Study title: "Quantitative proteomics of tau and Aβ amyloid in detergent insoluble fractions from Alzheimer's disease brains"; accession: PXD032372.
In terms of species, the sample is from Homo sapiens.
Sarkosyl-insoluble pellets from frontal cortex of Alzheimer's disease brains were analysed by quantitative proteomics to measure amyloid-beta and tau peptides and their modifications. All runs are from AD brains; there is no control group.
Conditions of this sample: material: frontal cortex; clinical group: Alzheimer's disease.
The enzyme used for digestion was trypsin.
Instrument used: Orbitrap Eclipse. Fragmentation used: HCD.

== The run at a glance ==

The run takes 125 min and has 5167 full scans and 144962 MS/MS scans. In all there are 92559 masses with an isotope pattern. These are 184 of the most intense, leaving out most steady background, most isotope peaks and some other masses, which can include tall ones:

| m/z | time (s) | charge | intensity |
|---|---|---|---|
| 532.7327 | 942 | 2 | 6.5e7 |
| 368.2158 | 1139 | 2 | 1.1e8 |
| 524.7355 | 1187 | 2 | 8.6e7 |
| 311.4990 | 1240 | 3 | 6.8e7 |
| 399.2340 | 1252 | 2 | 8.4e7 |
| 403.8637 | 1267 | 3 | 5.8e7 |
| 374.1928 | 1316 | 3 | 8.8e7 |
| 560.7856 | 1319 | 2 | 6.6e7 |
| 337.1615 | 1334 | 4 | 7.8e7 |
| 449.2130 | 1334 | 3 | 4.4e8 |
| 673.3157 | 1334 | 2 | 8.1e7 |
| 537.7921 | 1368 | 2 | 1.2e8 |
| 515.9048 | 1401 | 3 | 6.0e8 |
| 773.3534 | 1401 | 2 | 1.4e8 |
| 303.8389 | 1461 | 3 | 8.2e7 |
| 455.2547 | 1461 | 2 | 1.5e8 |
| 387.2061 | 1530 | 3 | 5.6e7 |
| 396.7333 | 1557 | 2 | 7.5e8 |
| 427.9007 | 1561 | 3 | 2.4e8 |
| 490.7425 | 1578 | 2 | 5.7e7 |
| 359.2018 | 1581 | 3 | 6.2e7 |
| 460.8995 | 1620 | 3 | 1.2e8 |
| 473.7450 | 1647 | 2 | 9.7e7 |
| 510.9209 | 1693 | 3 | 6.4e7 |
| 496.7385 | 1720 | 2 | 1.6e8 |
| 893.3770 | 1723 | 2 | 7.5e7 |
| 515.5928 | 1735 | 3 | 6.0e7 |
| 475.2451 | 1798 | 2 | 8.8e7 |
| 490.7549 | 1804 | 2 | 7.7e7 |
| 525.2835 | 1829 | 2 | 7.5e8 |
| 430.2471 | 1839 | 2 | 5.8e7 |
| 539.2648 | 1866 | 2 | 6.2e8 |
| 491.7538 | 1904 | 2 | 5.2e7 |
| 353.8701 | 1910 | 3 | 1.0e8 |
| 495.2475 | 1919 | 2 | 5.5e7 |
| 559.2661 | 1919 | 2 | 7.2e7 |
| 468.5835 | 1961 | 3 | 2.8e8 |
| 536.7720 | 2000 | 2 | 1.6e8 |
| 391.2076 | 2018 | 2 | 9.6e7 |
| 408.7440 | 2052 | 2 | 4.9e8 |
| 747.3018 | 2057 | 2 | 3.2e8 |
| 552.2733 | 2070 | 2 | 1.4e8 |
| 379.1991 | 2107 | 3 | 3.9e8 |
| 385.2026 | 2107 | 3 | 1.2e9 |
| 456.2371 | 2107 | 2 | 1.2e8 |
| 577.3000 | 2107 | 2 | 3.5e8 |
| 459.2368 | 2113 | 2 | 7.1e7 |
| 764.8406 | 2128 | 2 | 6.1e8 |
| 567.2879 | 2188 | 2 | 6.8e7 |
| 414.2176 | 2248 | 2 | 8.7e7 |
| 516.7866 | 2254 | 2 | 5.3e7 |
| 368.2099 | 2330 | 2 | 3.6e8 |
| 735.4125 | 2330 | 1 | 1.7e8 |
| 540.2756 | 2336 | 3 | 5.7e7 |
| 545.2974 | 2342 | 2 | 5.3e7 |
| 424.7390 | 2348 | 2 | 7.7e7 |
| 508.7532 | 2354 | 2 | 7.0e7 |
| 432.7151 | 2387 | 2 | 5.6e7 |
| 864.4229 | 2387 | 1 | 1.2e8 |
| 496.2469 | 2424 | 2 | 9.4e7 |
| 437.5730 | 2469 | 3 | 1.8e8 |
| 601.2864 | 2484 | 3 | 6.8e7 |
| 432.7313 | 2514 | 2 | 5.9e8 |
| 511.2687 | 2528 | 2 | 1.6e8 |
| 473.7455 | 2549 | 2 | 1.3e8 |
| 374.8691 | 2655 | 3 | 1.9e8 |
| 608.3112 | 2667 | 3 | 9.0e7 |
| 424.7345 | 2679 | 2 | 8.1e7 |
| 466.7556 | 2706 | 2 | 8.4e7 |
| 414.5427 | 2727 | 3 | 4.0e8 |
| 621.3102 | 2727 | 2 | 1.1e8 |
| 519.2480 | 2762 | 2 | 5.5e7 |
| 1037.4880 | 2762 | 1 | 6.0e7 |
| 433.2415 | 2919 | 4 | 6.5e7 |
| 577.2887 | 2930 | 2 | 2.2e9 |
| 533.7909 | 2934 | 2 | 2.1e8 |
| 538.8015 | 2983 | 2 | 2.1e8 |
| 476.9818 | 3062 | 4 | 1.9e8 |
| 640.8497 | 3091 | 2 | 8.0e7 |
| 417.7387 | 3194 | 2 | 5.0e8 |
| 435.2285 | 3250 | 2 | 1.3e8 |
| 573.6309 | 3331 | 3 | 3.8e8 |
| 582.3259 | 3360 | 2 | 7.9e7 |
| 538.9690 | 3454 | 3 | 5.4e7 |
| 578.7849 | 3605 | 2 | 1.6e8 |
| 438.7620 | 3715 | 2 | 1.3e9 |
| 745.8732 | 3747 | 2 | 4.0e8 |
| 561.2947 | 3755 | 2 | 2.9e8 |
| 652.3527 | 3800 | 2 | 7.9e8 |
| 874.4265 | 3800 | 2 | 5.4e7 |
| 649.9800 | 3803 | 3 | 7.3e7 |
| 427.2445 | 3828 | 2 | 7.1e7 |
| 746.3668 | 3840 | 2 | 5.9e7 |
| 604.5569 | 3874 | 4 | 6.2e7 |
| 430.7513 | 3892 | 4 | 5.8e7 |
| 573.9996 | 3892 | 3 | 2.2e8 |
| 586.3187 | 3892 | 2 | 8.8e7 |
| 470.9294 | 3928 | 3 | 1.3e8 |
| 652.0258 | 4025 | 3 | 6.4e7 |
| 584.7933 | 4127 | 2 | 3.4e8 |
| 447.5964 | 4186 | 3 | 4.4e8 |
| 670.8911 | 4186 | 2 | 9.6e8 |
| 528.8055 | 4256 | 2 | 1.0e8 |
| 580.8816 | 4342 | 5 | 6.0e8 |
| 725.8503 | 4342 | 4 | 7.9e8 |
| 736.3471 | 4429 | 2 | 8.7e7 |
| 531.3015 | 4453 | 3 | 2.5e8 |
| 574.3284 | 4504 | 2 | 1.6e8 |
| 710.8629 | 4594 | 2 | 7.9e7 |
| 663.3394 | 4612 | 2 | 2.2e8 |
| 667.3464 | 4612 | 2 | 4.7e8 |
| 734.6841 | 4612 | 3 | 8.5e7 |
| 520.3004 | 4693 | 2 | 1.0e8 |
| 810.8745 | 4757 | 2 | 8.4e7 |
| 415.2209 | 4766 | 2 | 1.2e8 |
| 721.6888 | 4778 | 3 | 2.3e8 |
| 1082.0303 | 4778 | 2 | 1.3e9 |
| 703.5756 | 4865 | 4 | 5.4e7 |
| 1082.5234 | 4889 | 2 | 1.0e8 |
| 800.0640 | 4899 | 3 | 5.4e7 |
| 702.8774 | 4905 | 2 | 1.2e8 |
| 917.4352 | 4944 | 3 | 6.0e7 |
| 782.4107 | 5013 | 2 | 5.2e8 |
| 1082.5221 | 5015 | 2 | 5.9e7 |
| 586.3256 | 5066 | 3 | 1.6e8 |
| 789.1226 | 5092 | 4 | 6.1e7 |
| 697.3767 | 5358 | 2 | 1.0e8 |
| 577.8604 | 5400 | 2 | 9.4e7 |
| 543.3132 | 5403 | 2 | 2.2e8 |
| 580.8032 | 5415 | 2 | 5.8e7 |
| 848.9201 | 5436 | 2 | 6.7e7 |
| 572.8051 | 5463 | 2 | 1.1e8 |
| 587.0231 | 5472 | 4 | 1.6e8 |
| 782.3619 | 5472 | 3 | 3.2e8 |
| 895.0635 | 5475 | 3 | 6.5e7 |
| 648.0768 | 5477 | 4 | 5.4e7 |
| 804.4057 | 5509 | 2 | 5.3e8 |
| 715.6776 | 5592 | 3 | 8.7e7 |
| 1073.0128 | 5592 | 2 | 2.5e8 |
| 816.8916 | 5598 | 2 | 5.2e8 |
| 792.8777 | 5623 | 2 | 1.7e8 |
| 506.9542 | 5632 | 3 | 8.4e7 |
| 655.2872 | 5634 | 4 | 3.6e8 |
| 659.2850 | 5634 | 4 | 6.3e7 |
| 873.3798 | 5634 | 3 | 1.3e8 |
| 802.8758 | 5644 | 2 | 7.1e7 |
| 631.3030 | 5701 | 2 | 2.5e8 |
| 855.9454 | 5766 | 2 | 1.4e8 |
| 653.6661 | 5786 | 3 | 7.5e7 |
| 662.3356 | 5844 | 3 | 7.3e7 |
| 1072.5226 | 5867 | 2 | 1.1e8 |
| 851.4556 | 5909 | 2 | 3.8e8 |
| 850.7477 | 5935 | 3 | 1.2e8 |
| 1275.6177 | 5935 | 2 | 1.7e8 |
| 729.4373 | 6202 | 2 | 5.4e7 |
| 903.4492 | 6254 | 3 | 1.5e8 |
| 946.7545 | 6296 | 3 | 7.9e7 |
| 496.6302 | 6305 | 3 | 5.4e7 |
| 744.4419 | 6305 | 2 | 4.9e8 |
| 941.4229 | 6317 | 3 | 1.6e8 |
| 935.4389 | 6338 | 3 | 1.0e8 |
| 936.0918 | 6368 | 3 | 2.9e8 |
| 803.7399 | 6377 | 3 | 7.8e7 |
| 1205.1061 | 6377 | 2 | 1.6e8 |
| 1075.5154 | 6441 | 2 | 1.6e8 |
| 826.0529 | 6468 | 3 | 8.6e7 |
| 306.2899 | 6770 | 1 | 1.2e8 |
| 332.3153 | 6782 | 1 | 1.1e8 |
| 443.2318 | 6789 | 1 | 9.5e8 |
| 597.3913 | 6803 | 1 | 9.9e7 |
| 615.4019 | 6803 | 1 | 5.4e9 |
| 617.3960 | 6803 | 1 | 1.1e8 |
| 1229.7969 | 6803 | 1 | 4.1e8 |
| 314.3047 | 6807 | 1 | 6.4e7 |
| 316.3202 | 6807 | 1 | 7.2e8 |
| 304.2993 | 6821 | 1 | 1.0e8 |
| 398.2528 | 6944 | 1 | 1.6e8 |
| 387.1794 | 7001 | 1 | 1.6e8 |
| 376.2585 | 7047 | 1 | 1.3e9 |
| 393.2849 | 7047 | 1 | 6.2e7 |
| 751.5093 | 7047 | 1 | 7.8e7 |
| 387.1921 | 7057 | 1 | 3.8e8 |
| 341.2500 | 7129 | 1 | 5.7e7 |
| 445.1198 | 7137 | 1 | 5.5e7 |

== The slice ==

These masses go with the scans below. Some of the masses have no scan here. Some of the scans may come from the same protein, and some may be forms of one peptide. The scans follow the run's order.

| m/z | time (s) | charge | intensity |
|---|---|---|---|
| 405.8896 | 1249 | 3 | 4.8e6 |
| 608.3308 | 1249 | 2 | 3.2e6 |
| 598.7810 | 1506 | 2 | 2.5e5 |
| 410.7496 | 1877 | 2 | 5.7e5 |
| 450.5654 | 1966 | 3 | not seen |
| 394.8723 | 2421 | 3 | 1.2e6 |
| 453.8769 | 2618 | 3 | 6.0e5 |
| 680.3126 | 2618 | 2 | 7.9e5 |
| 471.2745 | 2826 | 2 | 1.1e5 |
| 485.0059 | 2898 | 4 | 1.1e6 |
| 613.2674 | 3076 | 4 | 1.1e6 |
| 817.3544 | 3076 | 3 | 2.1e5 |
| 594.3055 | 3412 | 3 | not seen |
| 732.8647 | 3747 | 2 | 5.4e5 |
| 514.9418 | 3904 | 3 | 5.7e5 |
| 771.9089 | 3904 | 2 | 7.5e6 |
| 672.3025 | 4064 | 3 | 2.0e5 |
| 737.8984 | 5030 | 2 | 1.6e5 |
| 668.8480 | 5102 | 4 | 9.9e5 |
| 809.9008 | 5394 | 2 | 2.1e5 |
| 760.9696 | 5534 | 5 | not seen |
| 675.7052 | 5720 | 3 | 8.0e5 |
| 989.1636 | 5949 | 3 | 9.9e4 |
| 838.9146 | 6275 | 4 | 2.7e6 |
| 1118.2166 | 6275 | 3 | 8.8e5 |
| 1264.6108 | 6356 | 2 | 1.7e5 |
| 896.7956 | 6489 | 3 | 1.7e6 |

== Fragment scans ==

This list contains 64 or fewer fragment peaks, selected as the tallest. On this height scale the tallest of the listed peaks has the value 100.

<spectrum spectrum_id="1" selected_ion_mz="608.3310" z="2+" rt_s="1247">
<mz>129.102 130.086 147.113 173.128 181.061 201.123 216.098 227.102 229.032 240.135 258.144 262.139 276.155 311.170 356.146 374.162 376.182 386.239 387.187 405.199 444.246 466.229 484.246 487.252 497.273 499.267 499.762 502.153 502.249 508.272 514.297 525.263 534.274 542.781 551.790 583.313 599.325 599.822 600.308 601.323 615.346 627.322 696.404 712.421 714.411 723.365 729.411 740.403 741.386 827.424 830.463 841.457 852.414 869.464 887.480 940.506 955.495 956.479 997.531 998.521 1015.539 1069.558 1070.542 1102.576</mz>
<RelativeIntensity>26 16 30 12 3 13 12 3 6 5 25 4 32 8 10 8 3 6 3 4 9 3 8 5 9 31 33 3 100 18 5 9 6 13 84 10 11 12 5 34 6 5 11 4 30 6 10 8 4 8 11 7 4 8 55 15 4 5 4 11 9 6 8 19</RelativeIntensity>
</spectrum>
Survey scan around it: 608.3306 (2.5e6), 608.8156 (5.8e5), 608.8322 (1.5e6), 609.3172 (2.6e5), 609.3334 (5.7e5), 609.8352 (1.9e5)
Suggested sequence: ISQGTKVPEEK
How sure: very high
Identified fragments: 147.113: y1 | 276.155: y2 | 405.199: y3 | 502.249: y4 | 601.323: y5 | 729.411: y6 | 830.463: y7 | 887.480: y8 | 444.246: y8^2 | 1015.539: y9 | 508.272: y9^2 | 1102.576: y10 | 551.790: y10^2 | 201.123: b2 | 487.252: b5 | 615.346: b6 | 714.411: b7 | 940.506: b9 | 1069.558: b10 | 129.102: y1-H2O | 130.086: y1-NH3 | 258.144: y2-H2O | 387.187: y3-H2O | 484.246: y4-H2O | 583.313: y5-H2O | 869.464: y8-H2O | 997.531: y9-H2O | 998.521: y9-NH3 | 499.267: y9-H2O^2 | 499.762: y9-NH3^2 | 542.781: y10-H2O^2 | 311.170: b3-H2O | 696.404: b7-H2O | 173.128: a2 | 599.325: parent-H2O^2 | 599.822: parent-NH3^2 | 216.098: int(SQ) | 227.102: int(PE) | 356.146: int(PEE) | 386.239: int(GTKV)
Likely interfering peptide: RQVDQLTNDK (2+, m/z 608.82): 262.139: y2 | 376.182: y3 | 627.322: b5 | 740.403: b6 | 841.457: b7 | 955.495: b8

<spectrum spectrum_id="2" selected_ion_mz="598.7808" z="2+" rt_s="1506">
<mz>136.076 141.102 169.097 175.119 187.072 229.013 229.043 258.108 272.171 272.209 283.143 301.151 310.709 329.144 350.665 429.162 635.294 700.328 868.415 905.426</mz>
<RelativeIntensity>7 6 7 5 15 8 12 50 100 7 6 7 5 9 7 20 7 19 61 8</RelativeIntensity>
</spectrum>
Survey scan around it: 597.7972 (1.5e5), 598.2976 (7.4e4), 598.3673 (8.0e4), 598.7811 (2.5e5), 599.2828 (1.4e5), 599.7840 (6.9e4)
Suggested sequence: ADAAPAPESDPR
How sure: very high
Identified fragments: 175.119: y1 | 272.171: y2 | 700.328: y6 | 350.665: y6^2 | 868.415: y8 | 187.072: b2 | 258.108: b3 | 329.144: b4 | 301.151: a4 | 141.102: int(AP-CO) | 169.097: int(AP) | 429.162: int(PESD)

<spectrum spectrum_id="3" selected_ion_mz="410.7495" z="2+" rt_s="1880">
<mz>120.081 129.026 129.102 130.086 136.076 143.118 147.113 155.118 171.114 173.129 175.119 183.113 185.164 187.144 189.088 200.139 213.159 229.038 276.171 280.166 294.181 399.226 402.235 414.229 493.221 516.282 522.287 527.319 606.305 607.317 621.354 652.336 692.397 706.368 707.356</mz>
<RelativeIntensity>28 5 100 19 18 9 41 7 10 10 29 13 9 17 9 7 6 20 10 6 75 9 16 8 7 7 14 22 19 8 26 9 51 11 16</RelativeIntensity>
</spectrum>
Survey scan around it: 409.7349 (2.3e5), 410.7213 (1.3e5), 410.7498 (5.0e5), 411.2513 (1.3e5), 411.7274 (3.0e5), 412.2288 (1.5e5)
Suggested sequence: KAVIDFK
How sure: very high
Identified fragments: 147.113: y1 | 294.181: y2 | 522.287: y4 | 621.354: y5 | 692.397: y6 | 200.139: b2 | 527.319: b5 | 129.102: y1-H2O | 130.086: y1-NH3 | 276.171: y2-H2O | 183.113: b2-NH3 | 402.235: parent-NH3^2 | 143.118: int(AV-CO) | 171.114: int(AV) | 185.164: int(VI-CO) | 213.159: int(VI) | 399.226: int(AVID) | 120.081: Imm-F

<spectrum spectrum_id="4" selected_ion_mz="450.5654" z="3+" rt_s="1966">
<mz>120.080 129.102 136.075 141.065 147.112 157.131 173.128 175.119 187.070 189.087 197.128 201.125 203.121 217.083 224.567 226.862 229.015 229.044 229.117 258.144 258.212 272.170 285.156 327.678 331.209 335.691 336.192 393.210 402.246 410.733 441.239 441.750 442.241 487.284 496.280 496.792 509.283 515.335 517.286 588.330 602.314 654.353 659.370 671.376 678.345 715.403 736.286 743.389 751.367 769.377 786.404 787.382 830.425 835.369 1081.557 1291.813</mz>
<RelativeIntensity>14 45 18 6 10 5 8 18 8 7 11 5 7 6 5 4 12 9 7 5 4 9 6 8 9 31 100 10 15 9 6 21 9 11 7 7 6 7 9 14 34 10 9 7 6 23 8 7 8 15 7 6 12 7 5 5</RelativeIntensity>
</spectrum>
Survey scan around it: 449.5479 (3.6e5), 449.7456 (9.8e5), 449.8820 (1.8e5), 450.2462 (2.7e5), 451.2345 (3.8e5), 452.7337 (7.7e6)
Suggested sequence: KTC(+57.02)GSSDVLAGVR
How sure: high
Identified fragments: 175.119: y1 | 331.209: y3 | 402.246: y4 | 515.335: y5 | 736.286: b7 | 835.369: b8

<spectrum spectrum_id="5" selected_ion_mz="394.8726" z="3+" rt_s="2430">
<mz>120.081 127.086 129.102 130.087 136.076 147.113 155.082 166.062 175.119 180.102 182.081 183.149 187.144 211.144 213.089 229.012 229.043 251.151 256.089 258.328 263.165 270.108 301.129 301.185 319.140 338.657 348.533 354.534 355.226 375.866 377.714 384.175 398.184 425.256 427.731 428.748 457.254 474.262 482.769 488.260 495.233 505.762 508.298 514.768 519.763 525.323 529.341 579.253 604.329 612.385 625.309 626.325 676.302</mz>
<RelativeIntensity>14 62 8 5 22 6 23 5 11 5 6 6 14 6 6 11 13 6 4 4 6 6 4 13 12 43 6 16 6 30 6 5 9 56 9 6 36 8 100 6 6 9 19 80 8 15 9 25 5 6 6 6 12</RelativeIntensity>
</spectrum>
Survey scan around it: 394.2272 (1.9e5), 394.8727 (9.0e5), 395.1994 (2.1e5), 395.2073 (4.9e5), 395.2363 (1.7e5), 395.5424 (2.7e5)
Suggested sequence: GPDGM(+15.99)ALPRPR
How sure: very high
Identified fragments: 175.119: y1 | 525.323: y4 | 263.165: y4^2 | 355.226: y6^2 | 428.748: y7^2 | 457.254: y8^2 | 514.768: y9^2 | 375.866: y10^3 | 155.082: b2 | 270.108: b3 | 508.298: y4-NH3 | 425.256: y8-CH4SO^2 | 482.769: y9-CH4SO^2 | 505.762: y9-H2O^2 | 127.086: a2

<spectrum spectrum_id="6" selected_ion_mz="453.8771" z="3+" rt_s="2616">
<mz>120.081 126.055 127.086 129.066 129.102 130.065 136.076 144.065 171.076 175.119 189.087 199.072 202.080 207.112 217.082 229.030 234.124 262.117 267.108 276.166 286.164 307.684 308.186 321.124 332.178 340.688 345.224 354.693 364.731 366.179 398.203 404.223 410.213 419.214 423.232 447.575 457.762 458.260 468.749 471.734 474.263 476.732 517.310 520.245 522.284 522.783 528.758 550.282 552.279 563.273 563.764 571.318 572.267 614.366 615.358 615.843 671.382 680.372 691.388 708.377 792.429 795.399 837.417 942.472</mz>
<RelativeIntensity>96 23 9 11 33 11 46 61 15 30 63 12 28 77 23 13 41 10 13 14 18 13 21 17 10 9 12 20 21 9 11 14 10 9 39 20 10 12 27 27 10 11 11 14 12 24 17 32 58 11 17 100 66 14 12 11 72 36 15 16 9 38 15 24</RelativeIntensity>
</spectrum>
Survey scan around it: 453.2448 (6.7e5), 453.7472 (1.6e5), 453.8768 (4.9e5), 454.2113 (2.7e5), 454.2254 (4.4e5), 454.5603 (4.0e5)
Suggested sequence: DTSNFDKEFTR
How sure: very high
Identified fragments: 175.119: y1 | 276.166: y2 | 423.232: y3 | 552.279: y4 | 680.372: y5 | 340.688: y5^2 | 795.399: y6 | 398.203: y6^2 | 942.472: y7 | 471.734: y7^2 | 528.758: y8^2 | 217.082: b2 | 332.178: y5-NH3^2 | 520.245: y8-NH3^2 | 563.273: y9-H2O^2 | 563.764: y9-NH3^2 | 199.072: b2-H2O | 189.087: a2 | 120.081: Imm-F

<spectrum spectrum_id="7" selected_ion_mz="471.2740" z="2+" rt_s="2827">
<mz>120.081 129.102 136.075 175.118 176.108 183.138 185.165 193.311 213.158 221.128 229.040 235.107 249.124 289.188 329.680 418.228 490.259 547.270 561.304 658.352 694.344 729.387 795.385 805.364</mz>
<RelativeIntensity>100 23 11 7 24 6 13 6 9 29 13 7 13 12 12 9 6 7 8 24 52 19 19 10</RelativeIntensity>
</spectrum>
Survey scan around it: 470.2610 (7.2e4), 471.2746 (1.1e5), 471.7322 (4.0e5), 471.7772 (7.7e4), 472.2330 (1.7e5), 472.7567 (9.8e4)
Suggested sequence: LVAPADLSR
How sure: very high
Identified fragments: 175.118: y1 | 490.259: y4 | 561.304: y5 | 658.352: y6 | 329.680: y6^2 | 729.387: y7 | 213.158: b2 | 185.165: a2
Likely interfering peptide: FTFEEAAK (2+, m/z 471.73): 249.124: b2 | 289.188: y3 | 418.228: y4 | 547.270: y5 | 795.385: y7

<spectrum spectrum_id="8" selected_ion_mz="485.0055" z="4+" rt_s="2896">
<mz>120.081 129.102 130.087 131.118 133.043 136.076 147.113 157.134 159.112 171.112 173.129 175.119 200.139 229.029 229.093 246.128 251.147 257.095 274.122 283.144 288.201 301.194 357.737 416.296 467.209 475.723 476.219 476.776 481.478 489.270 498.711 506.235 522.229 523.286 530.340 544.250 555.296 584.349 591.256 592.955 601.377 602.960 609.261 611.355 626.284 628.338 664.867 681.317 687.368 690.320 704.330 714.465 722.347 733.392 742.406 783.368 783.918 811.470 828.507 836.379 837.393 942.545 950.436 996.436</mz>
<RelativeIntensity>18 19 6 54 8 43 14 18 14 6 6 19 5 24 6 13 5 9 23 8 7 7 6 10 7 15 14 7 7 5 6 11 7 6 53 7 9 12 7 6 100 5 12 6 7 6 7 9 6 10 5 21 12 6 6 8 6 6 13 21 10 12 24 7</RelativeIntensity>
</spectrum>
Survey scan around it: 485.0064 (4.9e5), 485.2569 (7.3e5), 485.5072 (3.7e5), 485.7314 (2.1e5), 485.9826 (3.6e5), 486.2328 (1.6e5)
Suggested sequence: LC(+57.02)PTHADSLNNLANIKR
How sure: very high
Identified fragments: 175.119: y1 | 416.296: y3 | 530.340: y4 | 601.377: y5 | 301.194: y5^2 | 714.465: y6 | 357.737: y6^2 | 828.507: y7 | 942.545: y8 | 664.867: y12^2 | 733.392: y13^2 | 489.270: y13^3 | 783.918: y14^2 | 555.296: y15^3 | 274.122: b2 | 704.330: b13^2 | 200.139: y3-NH3^2 | 584.349: y5-NH3 | 811.470: y7-NH3 | 246.128: a2 | 522.229: int(PTHAD) | 609.261: int(PTHADS) | 133.043: Imm-C(cam)

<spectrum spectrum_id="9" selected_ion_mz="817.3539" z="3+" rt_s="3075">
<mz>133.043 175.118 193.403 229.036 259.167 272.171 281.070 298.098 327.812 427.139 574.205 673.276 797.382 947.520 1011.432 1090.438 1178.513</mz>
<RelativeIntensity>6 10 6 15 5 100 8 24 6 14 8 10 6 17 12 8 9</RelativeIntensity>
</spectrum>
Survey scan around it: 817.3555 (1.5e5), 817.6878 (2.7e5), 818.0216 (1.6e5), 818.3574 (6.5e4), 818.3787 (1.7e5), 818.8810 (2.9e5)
Suggested sequence: C(+57.02)HEFVTFSC(+57.02)PGADKGPASDDPR
How sure: high
Identified fragments: 175.118: y1 | 272.171: y2 | 298.098: b2 | 427.139: b3 | 574.205: b4 | 673.276: b5 | 133.043: a1

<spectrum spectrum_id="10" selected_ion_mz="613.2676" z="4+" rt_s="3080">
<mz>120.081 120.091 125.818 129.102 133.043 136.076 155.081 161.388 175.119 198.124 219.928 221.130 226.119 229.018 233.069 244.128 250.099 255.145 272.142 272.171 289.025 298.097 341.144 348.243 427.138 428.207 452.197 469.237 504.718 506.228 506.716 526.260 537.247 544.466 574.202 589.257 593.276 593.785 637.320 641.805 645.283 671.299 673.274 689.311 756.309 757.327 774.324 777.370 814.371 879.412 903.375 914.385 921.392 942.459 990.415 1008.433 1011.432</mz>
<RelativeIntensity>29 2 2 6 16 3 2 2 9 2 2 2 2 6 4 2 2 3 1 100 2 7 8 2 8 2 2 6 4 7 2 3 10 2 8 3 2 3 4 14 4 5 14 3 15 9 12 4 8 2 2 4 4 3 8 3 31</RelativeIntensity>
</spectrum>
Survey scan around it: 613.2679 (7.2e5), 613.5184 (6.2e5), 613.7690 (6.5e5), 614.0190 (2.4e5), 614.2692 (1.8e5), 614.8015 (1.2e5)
Same neutral mass as scan 9, in a different charge state and at about the same time. Shared peaks include scan 9's b2, b3, b4, b5, y1 and y2.
Suggested sequence: C(+57.02)HEFVTFSC(+57.02)PGADKGPASDDPR
How sure: very high
Identified fragments: 175.119: y1 | 272.171: y2 | 589.257: y5 | 814.371: y8 | 942.459: y9 | 593.276: y12^2 | 641.805: y13^2 | 428.207: y13^3 | 298.097: b2 | 427.138: b3 | 574.202: b4 | 673.274: b5 | 774.324: b6 | 921.392: b7 | 1008.433: b8 | 504.718: b8^2 | 255.145: y2-NH3 | 756.309: b6-H2O | 903.375: b7-H2O | 452.197: b7-H2O^2 | 990.415: b8-H2O | 133.043: a1 | 645.283: a5 | 155.081: int(PG) | 226.119: int(PGA) | 244.128: int(DK) | 341.144: int(PGAD) | 469.237: int(PGADK) | 526.260: int(PGADKG) | 120.081: Imm-F

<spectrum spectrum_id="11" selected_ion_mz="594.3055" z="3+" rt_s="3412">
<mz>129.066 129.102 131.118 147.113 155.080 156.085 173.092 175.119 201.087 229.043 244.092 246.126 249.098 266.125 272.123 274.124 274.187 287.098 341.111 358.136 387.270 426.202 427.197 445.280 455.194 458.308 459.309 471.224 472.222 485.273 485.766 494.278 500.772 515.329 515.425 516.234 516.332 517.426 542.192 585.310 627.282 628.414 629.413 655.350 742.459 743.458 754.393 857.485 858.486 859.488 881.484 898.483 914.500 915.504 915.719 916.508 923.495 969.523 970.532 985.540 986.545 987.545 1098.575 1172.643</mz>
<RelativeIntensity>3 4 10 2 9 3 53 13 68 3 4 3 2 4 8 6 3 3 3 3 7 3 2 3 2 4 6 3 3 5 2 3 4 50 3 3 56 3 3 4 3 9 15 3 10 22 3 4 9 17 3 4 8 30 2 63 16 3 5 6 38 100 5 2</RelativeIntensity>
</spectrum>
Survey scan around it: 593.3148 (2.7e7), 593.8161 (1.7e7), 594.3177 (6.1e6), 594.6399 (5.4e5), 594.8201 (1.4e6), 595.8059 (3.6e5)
Relative to scan 8, the neutral mass is about 156.10 Da lighter. The peaks in common include that scan's b2. Moved by the same mass, divided by the ion's charge: scan 8's y5 to 445.280 (y4 here), y13^2 to 655.350 (y12^2 here).
Suggested sequence: LC(+57.02)PTHADSLNNLANIK
How sure: high
Identified fragments: 147.113: y1 | 445.280: y4 | 986.545: y9 | 1172.643: y11 | 655.350: y12^2 | 754.393: y14^2 | 274.124: b2 | 472.222: b4 | 129.102: y1-H2O | 969.523: y9-NH3 | 485.273: y9-NH3^2 | 246.126: a2
Likely interfering peptide: AEAGDNLGALVR (2+, m/z 593.31): 175.119: y1 | 201.087: b2 | 272.123: b3 | 274.187: y2 | 387.270: y3 | 458.308: y4 | 515.329: y5 | 628.414: y6 | 742.459: y7 | 857.485: y8 | 985.540: y10

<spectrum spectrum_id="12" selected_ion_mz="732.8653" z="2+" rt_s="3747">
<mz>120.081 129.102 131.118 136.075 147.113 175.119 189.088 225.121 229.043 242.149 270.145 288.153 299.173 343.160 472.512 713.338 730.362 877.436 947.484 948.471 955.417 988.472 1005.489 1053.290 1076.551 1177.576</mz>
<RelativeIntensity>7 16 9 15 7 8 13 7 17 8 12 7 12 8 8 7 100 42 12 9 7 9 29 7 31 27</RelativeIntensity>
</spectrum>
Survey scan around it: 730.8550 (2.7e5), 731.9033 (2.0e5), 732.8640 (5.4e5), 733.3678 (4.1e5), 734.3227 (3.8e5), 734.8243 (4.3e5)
Suggested sequence: STVTAQFPGAC(+57.02)GLR
How sure: very high
Identified fragments: 175.119: y1 | 730.362: y7 | 877.436: y8 | 1005.489: y9 | 1076.551: y10 | 1177.576: y11 | 189.088: b2 | 288.153: b3 | 713.338: y7-NH3 | 988.472: y9-NH3 | 270.145: b3-H2O | 120.081: Imm-F

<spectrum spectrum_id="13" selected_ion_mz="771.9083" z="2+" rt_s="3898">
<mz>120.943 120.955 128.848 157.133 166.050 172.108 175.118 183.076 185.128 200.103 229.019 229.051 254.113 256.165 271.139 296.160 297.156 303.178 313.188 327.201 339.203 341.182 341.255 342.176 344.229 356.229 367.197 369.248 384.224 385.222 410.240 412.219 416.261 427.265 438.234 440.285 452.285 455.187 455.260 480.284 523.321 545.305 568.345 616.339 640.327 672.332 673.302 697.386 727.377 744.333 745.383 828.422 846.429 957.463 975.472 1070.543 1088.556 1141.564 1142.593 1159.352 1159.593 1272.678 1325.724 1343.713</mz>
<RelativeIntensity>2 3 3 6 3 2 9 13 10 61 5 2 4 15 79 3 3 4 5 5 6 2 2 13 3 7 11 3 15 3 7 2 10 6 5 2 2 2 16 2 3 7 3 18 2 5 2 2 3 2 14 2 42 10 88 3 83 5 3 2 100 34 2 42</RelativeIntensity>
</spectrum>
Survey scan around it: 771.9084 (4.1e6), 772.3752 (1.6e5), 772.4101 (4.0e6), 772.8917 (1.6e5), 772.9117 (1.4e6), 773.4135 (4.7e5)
Suggested sequence: AQALAIETEAELQR
How sure: very high
Identified fragments: 175.118: y1 | 303.178: y2 | 416.261: y3 | 545.305: y4 | 616.339: y5 | 745.383: y6 | 846.429: y7 | 975.472: y8 | 1088.556: y9 | 1159.593: y10 | 1272.678: y11 | 1343.713: y12 | 200.103: b2 | 271.139: b3 | 384.224: b4 | 455.260: b5 | 568.345: b6 | 697.386: b7 | 727.377: y6-H2O | 828.422: y7-H2O | 957.463: y8-H2O | 1070.543: y9-H2O | 183.076: b2-NH3 | 254.113: b3-NH3 | 367.197: b4-NH3 | 438.234: b5-NH3 | 172.108: a2 | 356.229: a4 | 427.265: a5 | 157.133: int(AL-CO) | 185.128: int(AL) | 256.165: int(ALA) | 313.188: int(QAL) | 369.248: int(ALAI)

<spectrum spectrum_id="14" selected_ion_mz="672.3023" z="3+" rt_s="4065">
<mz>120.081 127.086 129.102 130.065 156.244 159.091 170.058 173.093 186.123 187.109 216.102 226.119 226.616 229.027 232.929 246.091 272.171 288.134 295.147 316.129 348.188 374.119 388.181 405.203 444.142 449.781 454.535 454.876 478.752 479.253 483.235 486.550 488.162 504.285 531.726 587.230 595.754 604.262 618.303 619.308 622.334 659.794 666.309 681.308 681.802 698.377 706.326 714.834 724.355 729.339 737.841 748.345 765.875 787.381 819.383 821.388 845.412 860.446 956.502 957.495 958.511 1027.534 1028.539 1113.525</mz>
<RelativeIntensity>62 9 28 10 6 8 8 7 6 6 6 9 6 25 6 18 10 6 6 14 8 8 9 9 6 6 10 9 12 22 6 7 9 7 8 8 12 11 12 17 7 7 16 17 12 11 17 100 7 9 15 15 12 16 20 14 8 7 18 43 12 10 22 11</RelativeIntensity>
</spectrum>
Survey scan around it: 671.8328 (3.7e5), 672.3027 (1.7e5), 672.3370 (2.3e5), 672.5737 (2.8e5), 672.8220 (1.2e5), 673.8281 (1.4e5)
Suggested sequence: C(+39.99)VMNVPSLC(+57.02)GTDHTERR
How sure: very low
Identified fragments: 666.309: y11^2 | 714.834: y12^2 | 821.388: y14^2 | 374.119: b3 | 488.162: b4 | 587.230: b5 | 706.326: y12-NH3^2

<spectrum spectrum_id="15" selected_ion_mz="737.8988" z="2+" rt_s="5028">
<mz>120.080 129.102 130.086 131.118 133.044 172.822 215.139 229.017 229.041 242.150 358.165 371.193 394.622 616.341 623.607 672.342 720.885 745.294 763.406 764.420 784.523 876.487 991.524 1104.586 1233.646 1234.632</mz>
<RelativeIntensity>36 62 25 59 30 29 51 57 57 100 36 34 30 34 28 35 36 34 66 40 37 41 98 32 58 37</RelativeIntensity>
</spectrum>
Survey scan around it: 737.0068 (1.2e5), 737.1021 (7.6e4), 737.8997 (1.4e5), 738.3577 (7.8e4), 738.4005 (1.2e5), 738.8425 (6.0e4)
Suggested sequence: LQEIDIFNNQLK
How sure: very high
Identified fragments: 616.341: y5 | 763.406: y6 | 876.487: y7 | 991.524: y8 | 1104.586: y9 | 1233.646: y10 | 242.150: b2 | 371.193: b3 | 129.102: y1-H2O | 130.086: y1-NH3 | 672.342: y11-H2O^2 | 120.080: Imm-F

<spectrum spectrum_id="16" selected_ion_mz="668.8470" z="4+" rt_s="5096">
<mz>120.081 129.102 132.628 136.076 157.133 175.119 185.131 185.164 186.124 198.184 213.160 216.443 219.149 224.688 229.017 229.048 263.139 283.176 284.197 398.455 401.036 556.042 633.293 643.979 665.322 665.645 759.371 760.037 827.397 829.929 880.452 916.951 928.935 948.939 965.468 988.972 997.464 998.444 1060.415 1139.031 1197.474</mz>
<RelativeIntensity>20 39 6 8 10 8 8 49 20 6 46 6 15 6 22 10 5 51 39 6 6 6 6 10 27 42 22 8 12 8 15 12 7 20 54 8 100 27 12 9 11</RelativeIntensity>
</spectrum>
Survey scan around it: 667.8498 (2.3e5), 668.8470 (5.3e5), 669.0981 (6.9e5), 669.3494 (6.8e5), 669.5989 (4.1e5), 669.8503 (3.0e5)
Suggested sequence: VLALPGKPPFLTQLHSC(+57.02)FQTM(+15.99)DR
How sure: high
Identified fragments: 175.119: y1 | 1060.415: y8 | 1197.474: y9 | 948.939: y15^2 | 997.464: y16^2 | 665.322: y16^3 | 759.371: y19^3 | 213.160: b2 | 284.197: b3 | 965.468: y16-CH4SO^2 | 185.164: a2 | 186.124: int(GK) | 283.176: int(PGK) | 120.081: Imm-F

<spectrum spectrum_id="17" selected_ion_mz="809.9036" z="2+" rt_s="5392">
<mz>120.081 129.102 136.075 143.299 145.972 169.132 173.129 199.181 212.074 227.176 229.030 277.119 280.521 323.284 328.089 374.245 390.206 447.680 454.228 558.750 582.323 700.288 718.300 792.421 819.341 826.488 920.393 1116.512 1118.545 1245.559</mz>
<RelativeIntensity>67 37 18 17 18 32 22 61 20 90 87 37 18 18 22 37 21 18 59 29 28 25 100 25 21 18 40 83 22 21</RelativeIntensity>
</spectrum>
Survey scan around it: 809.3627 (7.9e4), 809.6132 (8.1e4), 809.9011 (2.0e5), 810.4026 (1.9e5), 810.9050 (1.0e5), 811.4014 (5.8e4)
Suggested sequence: LLFEPVTTPC(+57.02)GHTF
How sure: high
Identified fragments: 718.300: y6 | 819.341: y7 | 920.393: y8 | 1116.512: y10 | 1245.559: y11 | 227.176: b2 | 374.245: b3 | 700.288: y6-H2O | 582.323: b5-H2O | 199.181: a2 | 277.119: int(FE) | 120.081: Imm-F

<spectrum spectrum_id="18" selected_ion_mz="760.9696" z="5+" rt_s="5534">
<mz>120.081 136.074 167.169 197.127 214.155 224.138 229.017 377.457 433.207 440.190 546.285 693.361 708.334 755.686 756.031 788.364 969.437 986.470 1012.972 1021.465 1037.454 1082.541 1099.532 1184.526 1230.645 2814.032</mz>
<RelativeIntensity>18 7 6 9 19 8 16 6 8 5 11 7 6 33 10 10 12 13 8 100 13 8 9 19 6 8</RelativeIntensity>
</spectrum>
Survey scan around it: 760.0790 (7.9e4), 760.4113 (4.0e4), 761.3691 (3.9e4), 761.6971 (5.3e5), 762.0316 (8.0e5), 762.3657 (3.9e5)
Suggested sequence: unidentified

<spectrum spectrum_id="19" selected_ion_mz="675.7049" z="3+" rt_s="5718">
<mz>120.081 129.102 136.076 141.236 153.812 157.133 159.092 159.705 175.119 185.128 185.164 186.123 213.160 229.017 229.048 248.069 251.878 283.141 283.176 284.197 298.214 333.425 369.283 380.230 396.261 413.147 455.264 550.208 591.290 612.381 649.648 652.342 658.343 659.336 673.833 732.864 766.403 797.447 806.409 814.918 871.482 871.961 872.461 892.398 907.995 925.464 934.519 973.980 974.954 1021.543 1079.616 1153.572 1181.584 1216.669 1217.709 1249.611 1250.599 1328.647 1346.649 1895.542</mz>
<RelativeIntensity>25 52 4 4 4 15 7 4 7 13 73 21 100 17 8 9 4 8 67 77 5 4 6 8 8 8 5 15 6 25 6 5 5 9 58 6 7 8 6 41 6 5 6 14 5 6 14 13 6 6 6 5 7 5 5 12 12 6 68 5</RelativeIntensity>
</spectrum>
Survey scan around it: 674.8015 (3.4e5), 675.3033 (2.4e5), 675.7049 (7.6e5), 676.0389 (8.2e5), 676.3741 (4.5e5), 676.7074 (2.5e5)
Relative to scan 16, this peptide measures about 647.27 Da lighter. Recurring here: scan 16's b2 and b3. Moved by the same mass, divided by the ion's charge: scan 16's y8 to 413.147 (y3 here), y9 to 550.208 (y4 here), y16^2 to 673.833 (y11^2 here).
Suggested sequence: VLALPGKPPFLTQLHSC(+57.02)F
How sure: very high
Identified fragments: 413.147: y3 | 550.208: y4 | 892.398: y7 | 1249.611: y10 | 1346.649: y11 | 673.833: y11^2 | 814.918: y14^2 | 213.160: b2 | 284.197: b3 | 1328.647: y11-H2O | 806.409: y14-NH3^2 | 185.164: a2 | 157.133: int(LA-CO) | 185.128: int(LA) | 186.123: int(GK) | 248.069: int(SC(+57.02)) | 283.176: int(PGK) | 298.214: int(LAL) | 380.230: int(PGKP) | 396.261: int(LPGK) | 455.264: int(PPFL) | 120.081: Imm-F

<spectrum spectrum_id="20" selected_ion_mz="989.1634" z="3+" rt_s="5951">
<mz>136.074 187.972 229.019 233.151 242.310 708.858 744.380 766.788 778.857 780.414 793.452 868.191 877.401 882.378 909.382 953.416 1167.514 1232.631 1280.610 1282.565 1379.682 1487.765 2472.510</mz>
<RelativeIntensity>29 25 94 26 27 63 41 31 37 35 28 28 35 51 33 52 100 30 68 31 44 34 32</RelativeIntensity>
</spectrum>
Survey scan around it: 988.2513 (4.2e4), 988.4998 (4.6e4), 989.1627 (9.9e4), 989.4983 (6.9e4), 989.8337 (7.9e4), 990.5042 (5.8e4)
Suggested sequence: ATVVSVSHIYSSQGAVVLDVAC(+57.02)FAEAER
How sure: high
Identified fragments: 882.378: y7 | 953.416: y8 | 1167.514: y10 | 1280.610: y11 | 1379.682: y12 | 708.858: b14^2 | 1487.765: b15 | 744.380: b15^2 | 136.074: Imm-Y

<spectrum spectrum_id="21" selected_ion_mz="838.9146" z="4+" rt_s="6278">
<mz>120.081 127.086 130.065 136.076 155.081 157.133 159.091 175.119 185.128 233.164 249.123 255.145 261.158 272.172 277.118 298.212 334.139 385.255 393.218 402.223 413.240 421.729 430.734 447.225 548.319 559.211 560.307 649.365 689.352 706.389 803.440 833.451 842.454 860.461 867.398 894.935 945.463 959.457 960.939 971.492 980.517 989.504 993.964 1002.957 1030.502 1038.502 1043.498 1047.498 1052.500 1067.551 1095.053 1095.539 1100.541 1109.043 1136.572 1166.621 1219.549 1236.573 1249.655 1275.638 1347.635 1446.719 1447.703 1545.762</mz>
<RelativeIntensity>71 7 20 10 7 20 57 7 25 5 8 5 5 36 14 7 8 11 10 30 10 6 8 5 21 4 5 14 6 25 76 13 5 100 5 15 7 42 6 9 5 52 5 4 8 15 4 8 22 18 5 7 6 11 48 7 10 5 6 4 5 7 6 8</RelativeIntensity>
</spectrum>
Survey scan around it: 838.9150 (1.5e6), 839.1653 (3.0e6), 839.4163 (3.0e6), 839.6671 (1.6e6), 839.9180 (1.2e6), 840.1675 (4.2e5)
Suggested sequence: ALLDFEDKDGDKVVAGDEWLFEGPGTYIPR
How sure: very high
Identified fragments: 175.119: y1 | 272.172: y2 | 385.255: y3 | 548.319: y4 | 649.365: y5 | 706.389: y6 | 803.440: y7 | 402.223: y7^2 | 860.461: y8 | 430.734: y8^2 | 989.504: y9 | 1136.572: y10 | 1249.655: y11 | 1067.551: y19^2 | 185.128: b2 | 298.212: b3 | 413.240: b4 | 560.307: b5 | 689.352: b6 | 1047.498: b9 | 1219.549: b11 | 1347.635: b12 | 1446.719: b13 | 894.935: b17^2 | 959.457: b18^2 | 1052.500: b19^2 | 1109.043: b20^2 | 255.145: y2-NH3 | 393.218: y7-H2O^2 | 842.454: y8-H2O | 421.729: y8-H2O^2 | 971.492: y9-H2O | 945.463: y17-NH3^2 | 1043.498: b19-H2O^2 | 157.133: a2 | 127.086: int(GP-CO) | 155.081: int(GP) | 233.164: int(LF-CO) | 249.123: int(FE-CO) | 261.158: int(LF) | 277.118: int(FE) | 334.139: int(FEG) | 447.225: int(LFEG) | 120.081: Imm-F | 136.076: Imm-Y | 159.091: Imm-W

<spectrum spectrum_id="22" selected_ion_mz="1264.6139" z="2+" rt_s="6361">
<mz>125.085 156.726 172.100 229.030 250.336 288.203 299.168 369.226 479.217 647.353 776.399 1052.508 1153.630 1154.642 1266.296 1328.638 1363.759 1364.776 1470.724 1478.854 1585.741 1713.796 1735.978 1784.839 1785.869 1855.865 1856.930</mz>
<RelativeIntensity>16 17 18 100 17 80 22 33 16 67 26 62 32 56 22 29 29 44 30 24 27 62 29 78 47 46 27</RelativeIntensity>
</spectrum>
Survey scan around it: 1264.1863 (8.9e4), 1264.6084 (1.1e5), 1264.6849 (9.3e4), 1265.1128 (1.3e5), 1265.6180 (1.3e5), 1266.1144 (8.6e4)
Suggested sequence: LANM(+15.99)GGLAAGADAAYIFEEPFDIR
How sure: high
Identified fragments: 288.203: y2 | 647.353: y5 | 776.399: y6 | 1052.508: y8 | 1328.638: y10 | 1470.724: y12 | 1585.741: y13 | 1713.796: y15 | 1784.839: y16 | 1855.865: y17 | 299.168: b3

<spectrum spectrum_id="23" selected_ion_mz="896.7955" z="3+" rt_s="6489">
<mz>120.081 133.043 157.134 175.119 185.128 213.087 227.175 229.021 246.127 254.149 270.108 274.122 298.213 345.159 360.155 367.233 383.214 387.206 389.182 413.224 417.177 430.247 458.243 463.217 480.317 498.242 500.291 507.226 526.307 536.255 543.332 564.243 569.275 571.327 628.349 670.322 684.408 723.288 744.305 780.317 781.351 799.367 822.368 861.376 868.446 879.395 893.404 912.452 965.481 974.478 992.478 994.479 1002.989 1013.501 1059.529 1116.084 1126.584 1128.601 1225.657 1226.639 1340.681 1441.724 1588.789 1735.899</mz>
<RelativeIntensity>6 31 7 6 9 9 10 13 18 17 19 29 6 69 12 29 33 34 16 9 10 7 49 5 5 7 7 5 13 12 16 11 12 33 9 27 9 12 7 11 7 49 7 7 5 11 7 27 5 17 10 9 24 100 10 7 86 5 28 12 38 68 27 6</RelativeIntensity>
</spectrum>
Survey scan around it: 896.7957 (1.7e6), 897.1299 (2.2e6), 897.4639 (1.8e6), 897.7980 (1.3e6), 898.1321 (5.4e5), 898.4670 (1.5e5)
Suggested sequence: ALC(+57.02)LLLGPDFFTDVITIETADHAR
How sure: very high
Identified fragments: 175.119: y1 | 383.214: y3 | 498.242: y4 | 569.275: y5 | 670.322: y6 | 799.367: y7 | 912.452: y8 | 1013.501: y9 | 1126.584: y10 | 1225.657: y11 | 1340.681: y12 | 1441.724: y13 | 1588.789: y14 | 974.478: y17^2 | 1002.989: y18^2 | 1059.529: y19^2 | 185.128: b2 | 345.159: b3 | 458.243: b4 | 571.327: b5 | 684.408: b6 | 781.351: y7-H2O | 994.479: y18-NH3^2 | 157.134: a2 | 430.247: a4 | 543.332: a5 | 213.087: int(PD) | 227.175: int(LL) | 246.127: int(LC(+57.02)-CO) | 270.108: int(GPD) | 274.122: int(LC(+57.02)) | 360.155: int(PDF) | 387.206: int(LC(+57.02)L) | 417.177: int(GPDF) | 463.217: int(FTDV) | 500.291: int(LC(+57.02)LL) | 507.226: int(PDFF) | 120.081: Imm-F | 133.043: Imm-C(cam)

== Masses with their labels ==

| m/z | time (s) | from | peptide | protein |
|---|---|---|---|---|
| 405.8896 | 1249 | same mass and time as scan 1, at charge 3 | ISQGTKVPEEK | PRKCB |
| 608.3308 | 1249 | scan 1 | ISQGTKVPEEK | PRKCB |
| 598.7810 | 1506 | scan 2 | ADAAPAPESDPR | DGKQ |
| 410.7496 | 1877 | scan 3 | KAVIDFK | OGT |
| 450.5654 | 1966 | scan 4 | KTC(+57.02)GSSDVLAGVR | DGKQ |
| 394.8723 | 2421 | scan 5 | GPDGM(+15.99)ALPRPR | MVP |
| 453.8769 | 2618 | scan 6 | DTSNFDKEFTR | PRKCB |
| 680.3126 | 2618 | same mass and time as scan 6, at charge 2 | DTSNFDKEFTR | PRKCB |
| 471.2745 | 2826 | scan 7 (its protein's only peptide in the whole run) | LVAPADLSR | CIC (rests on one peptide) |
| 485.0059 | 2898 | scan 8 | LC(+57.02)PTHADSLNNLANIKR | OGT |
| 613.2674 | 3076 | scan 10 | C(+57.02)HEFVTFSC(+57.02)PGADKGPASDDPR | PRKCB |
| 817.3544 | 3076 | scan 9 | C(+57.02)HEFVTFSC(+57.02)PGADKGPASDDPR | PRKCB |
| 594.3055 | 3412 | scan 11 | LC(+57.02)PTHADSLNNLANIK | OGT |
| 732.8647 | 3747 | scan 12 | STVTAQFPGAC(+57.02)GLR | TARDBP |
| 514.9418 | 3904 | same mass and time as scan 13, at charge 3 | AQALAIETEAELQR | MVP |
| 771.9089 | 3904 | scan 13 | AQALAIETEAELQR | MVP |
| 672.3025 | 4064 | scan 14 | C(+39.99)VMNVPSLC(+57.02)GTDHTERR (only a guess) | PRKCB, if the peptide is right |
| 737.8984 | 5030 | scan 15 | LQEIDIFNNQLK | ITSN1 |
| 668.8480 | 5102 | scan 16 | VLALPGKPPFLTQLHSC(+57.02)FQTM(+15.99)DR | PRKCB |
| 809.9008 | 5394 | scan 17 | LLFEPVTTPC(+57.02)GHTF | LONRF2 |
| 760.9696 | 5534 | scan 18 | unassigned | - |
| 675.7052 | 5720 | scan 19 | VLALPGKPPFLTQLHSC(+57.02)F | PRKCB |
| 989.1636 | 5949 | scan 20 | ATVVSVSHIYSSQGAVVLDVAC(+57.02)FAEAER | DGKQ |
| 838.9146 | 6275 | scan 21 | ALLDFEDKDGDKVVAGDEWLFEGPGTYIPR | MVP |
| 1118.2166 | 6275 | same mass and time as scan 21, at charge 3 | ALLDFEDKDGDKVVAGDEWLFEGPGTYIPR | MVP |
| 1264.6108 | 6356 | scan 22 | LANM(+15.99)GGLAAGADAAYIFEEPFDIR | PFKP |
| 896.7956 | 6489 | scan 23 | ALC(+57.02)LLLGPDFFTDVITIETADHAR | MVP |

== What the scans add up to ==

- Scans 1, 6, 9, 10, 16 and 19: 5 peptides of Protein kinase C beta type (PRKCB, P05771). These scans cover residues 78-99, 310-320, 393-415 and 626-636 of its 671 residues. Scan 14 may belong here too.
- Scans 2, 4 and 20: 3 peptides of Diacylglycerol kinase theta (DGKQ, P52824). These scans cover residues 202-214, 527-554 and 931-942 of its 942 residues.
- Scans 3, 8 and 11: 3 peptides of UDP-N-acetylglucosamine--peptide N-acetylglucosaminyltransferase 110 kDa subunit (OGT, O15294). These scans cover residues 322-338 and 718-724 of its 1046 residues.
- Scans 5, 13, 21 and 23: 4 peptides of Major vault protein (MVP, Q14764). These scans cover residues 125-154, 513-536, 613-623 and 748-761 of its 893 residues.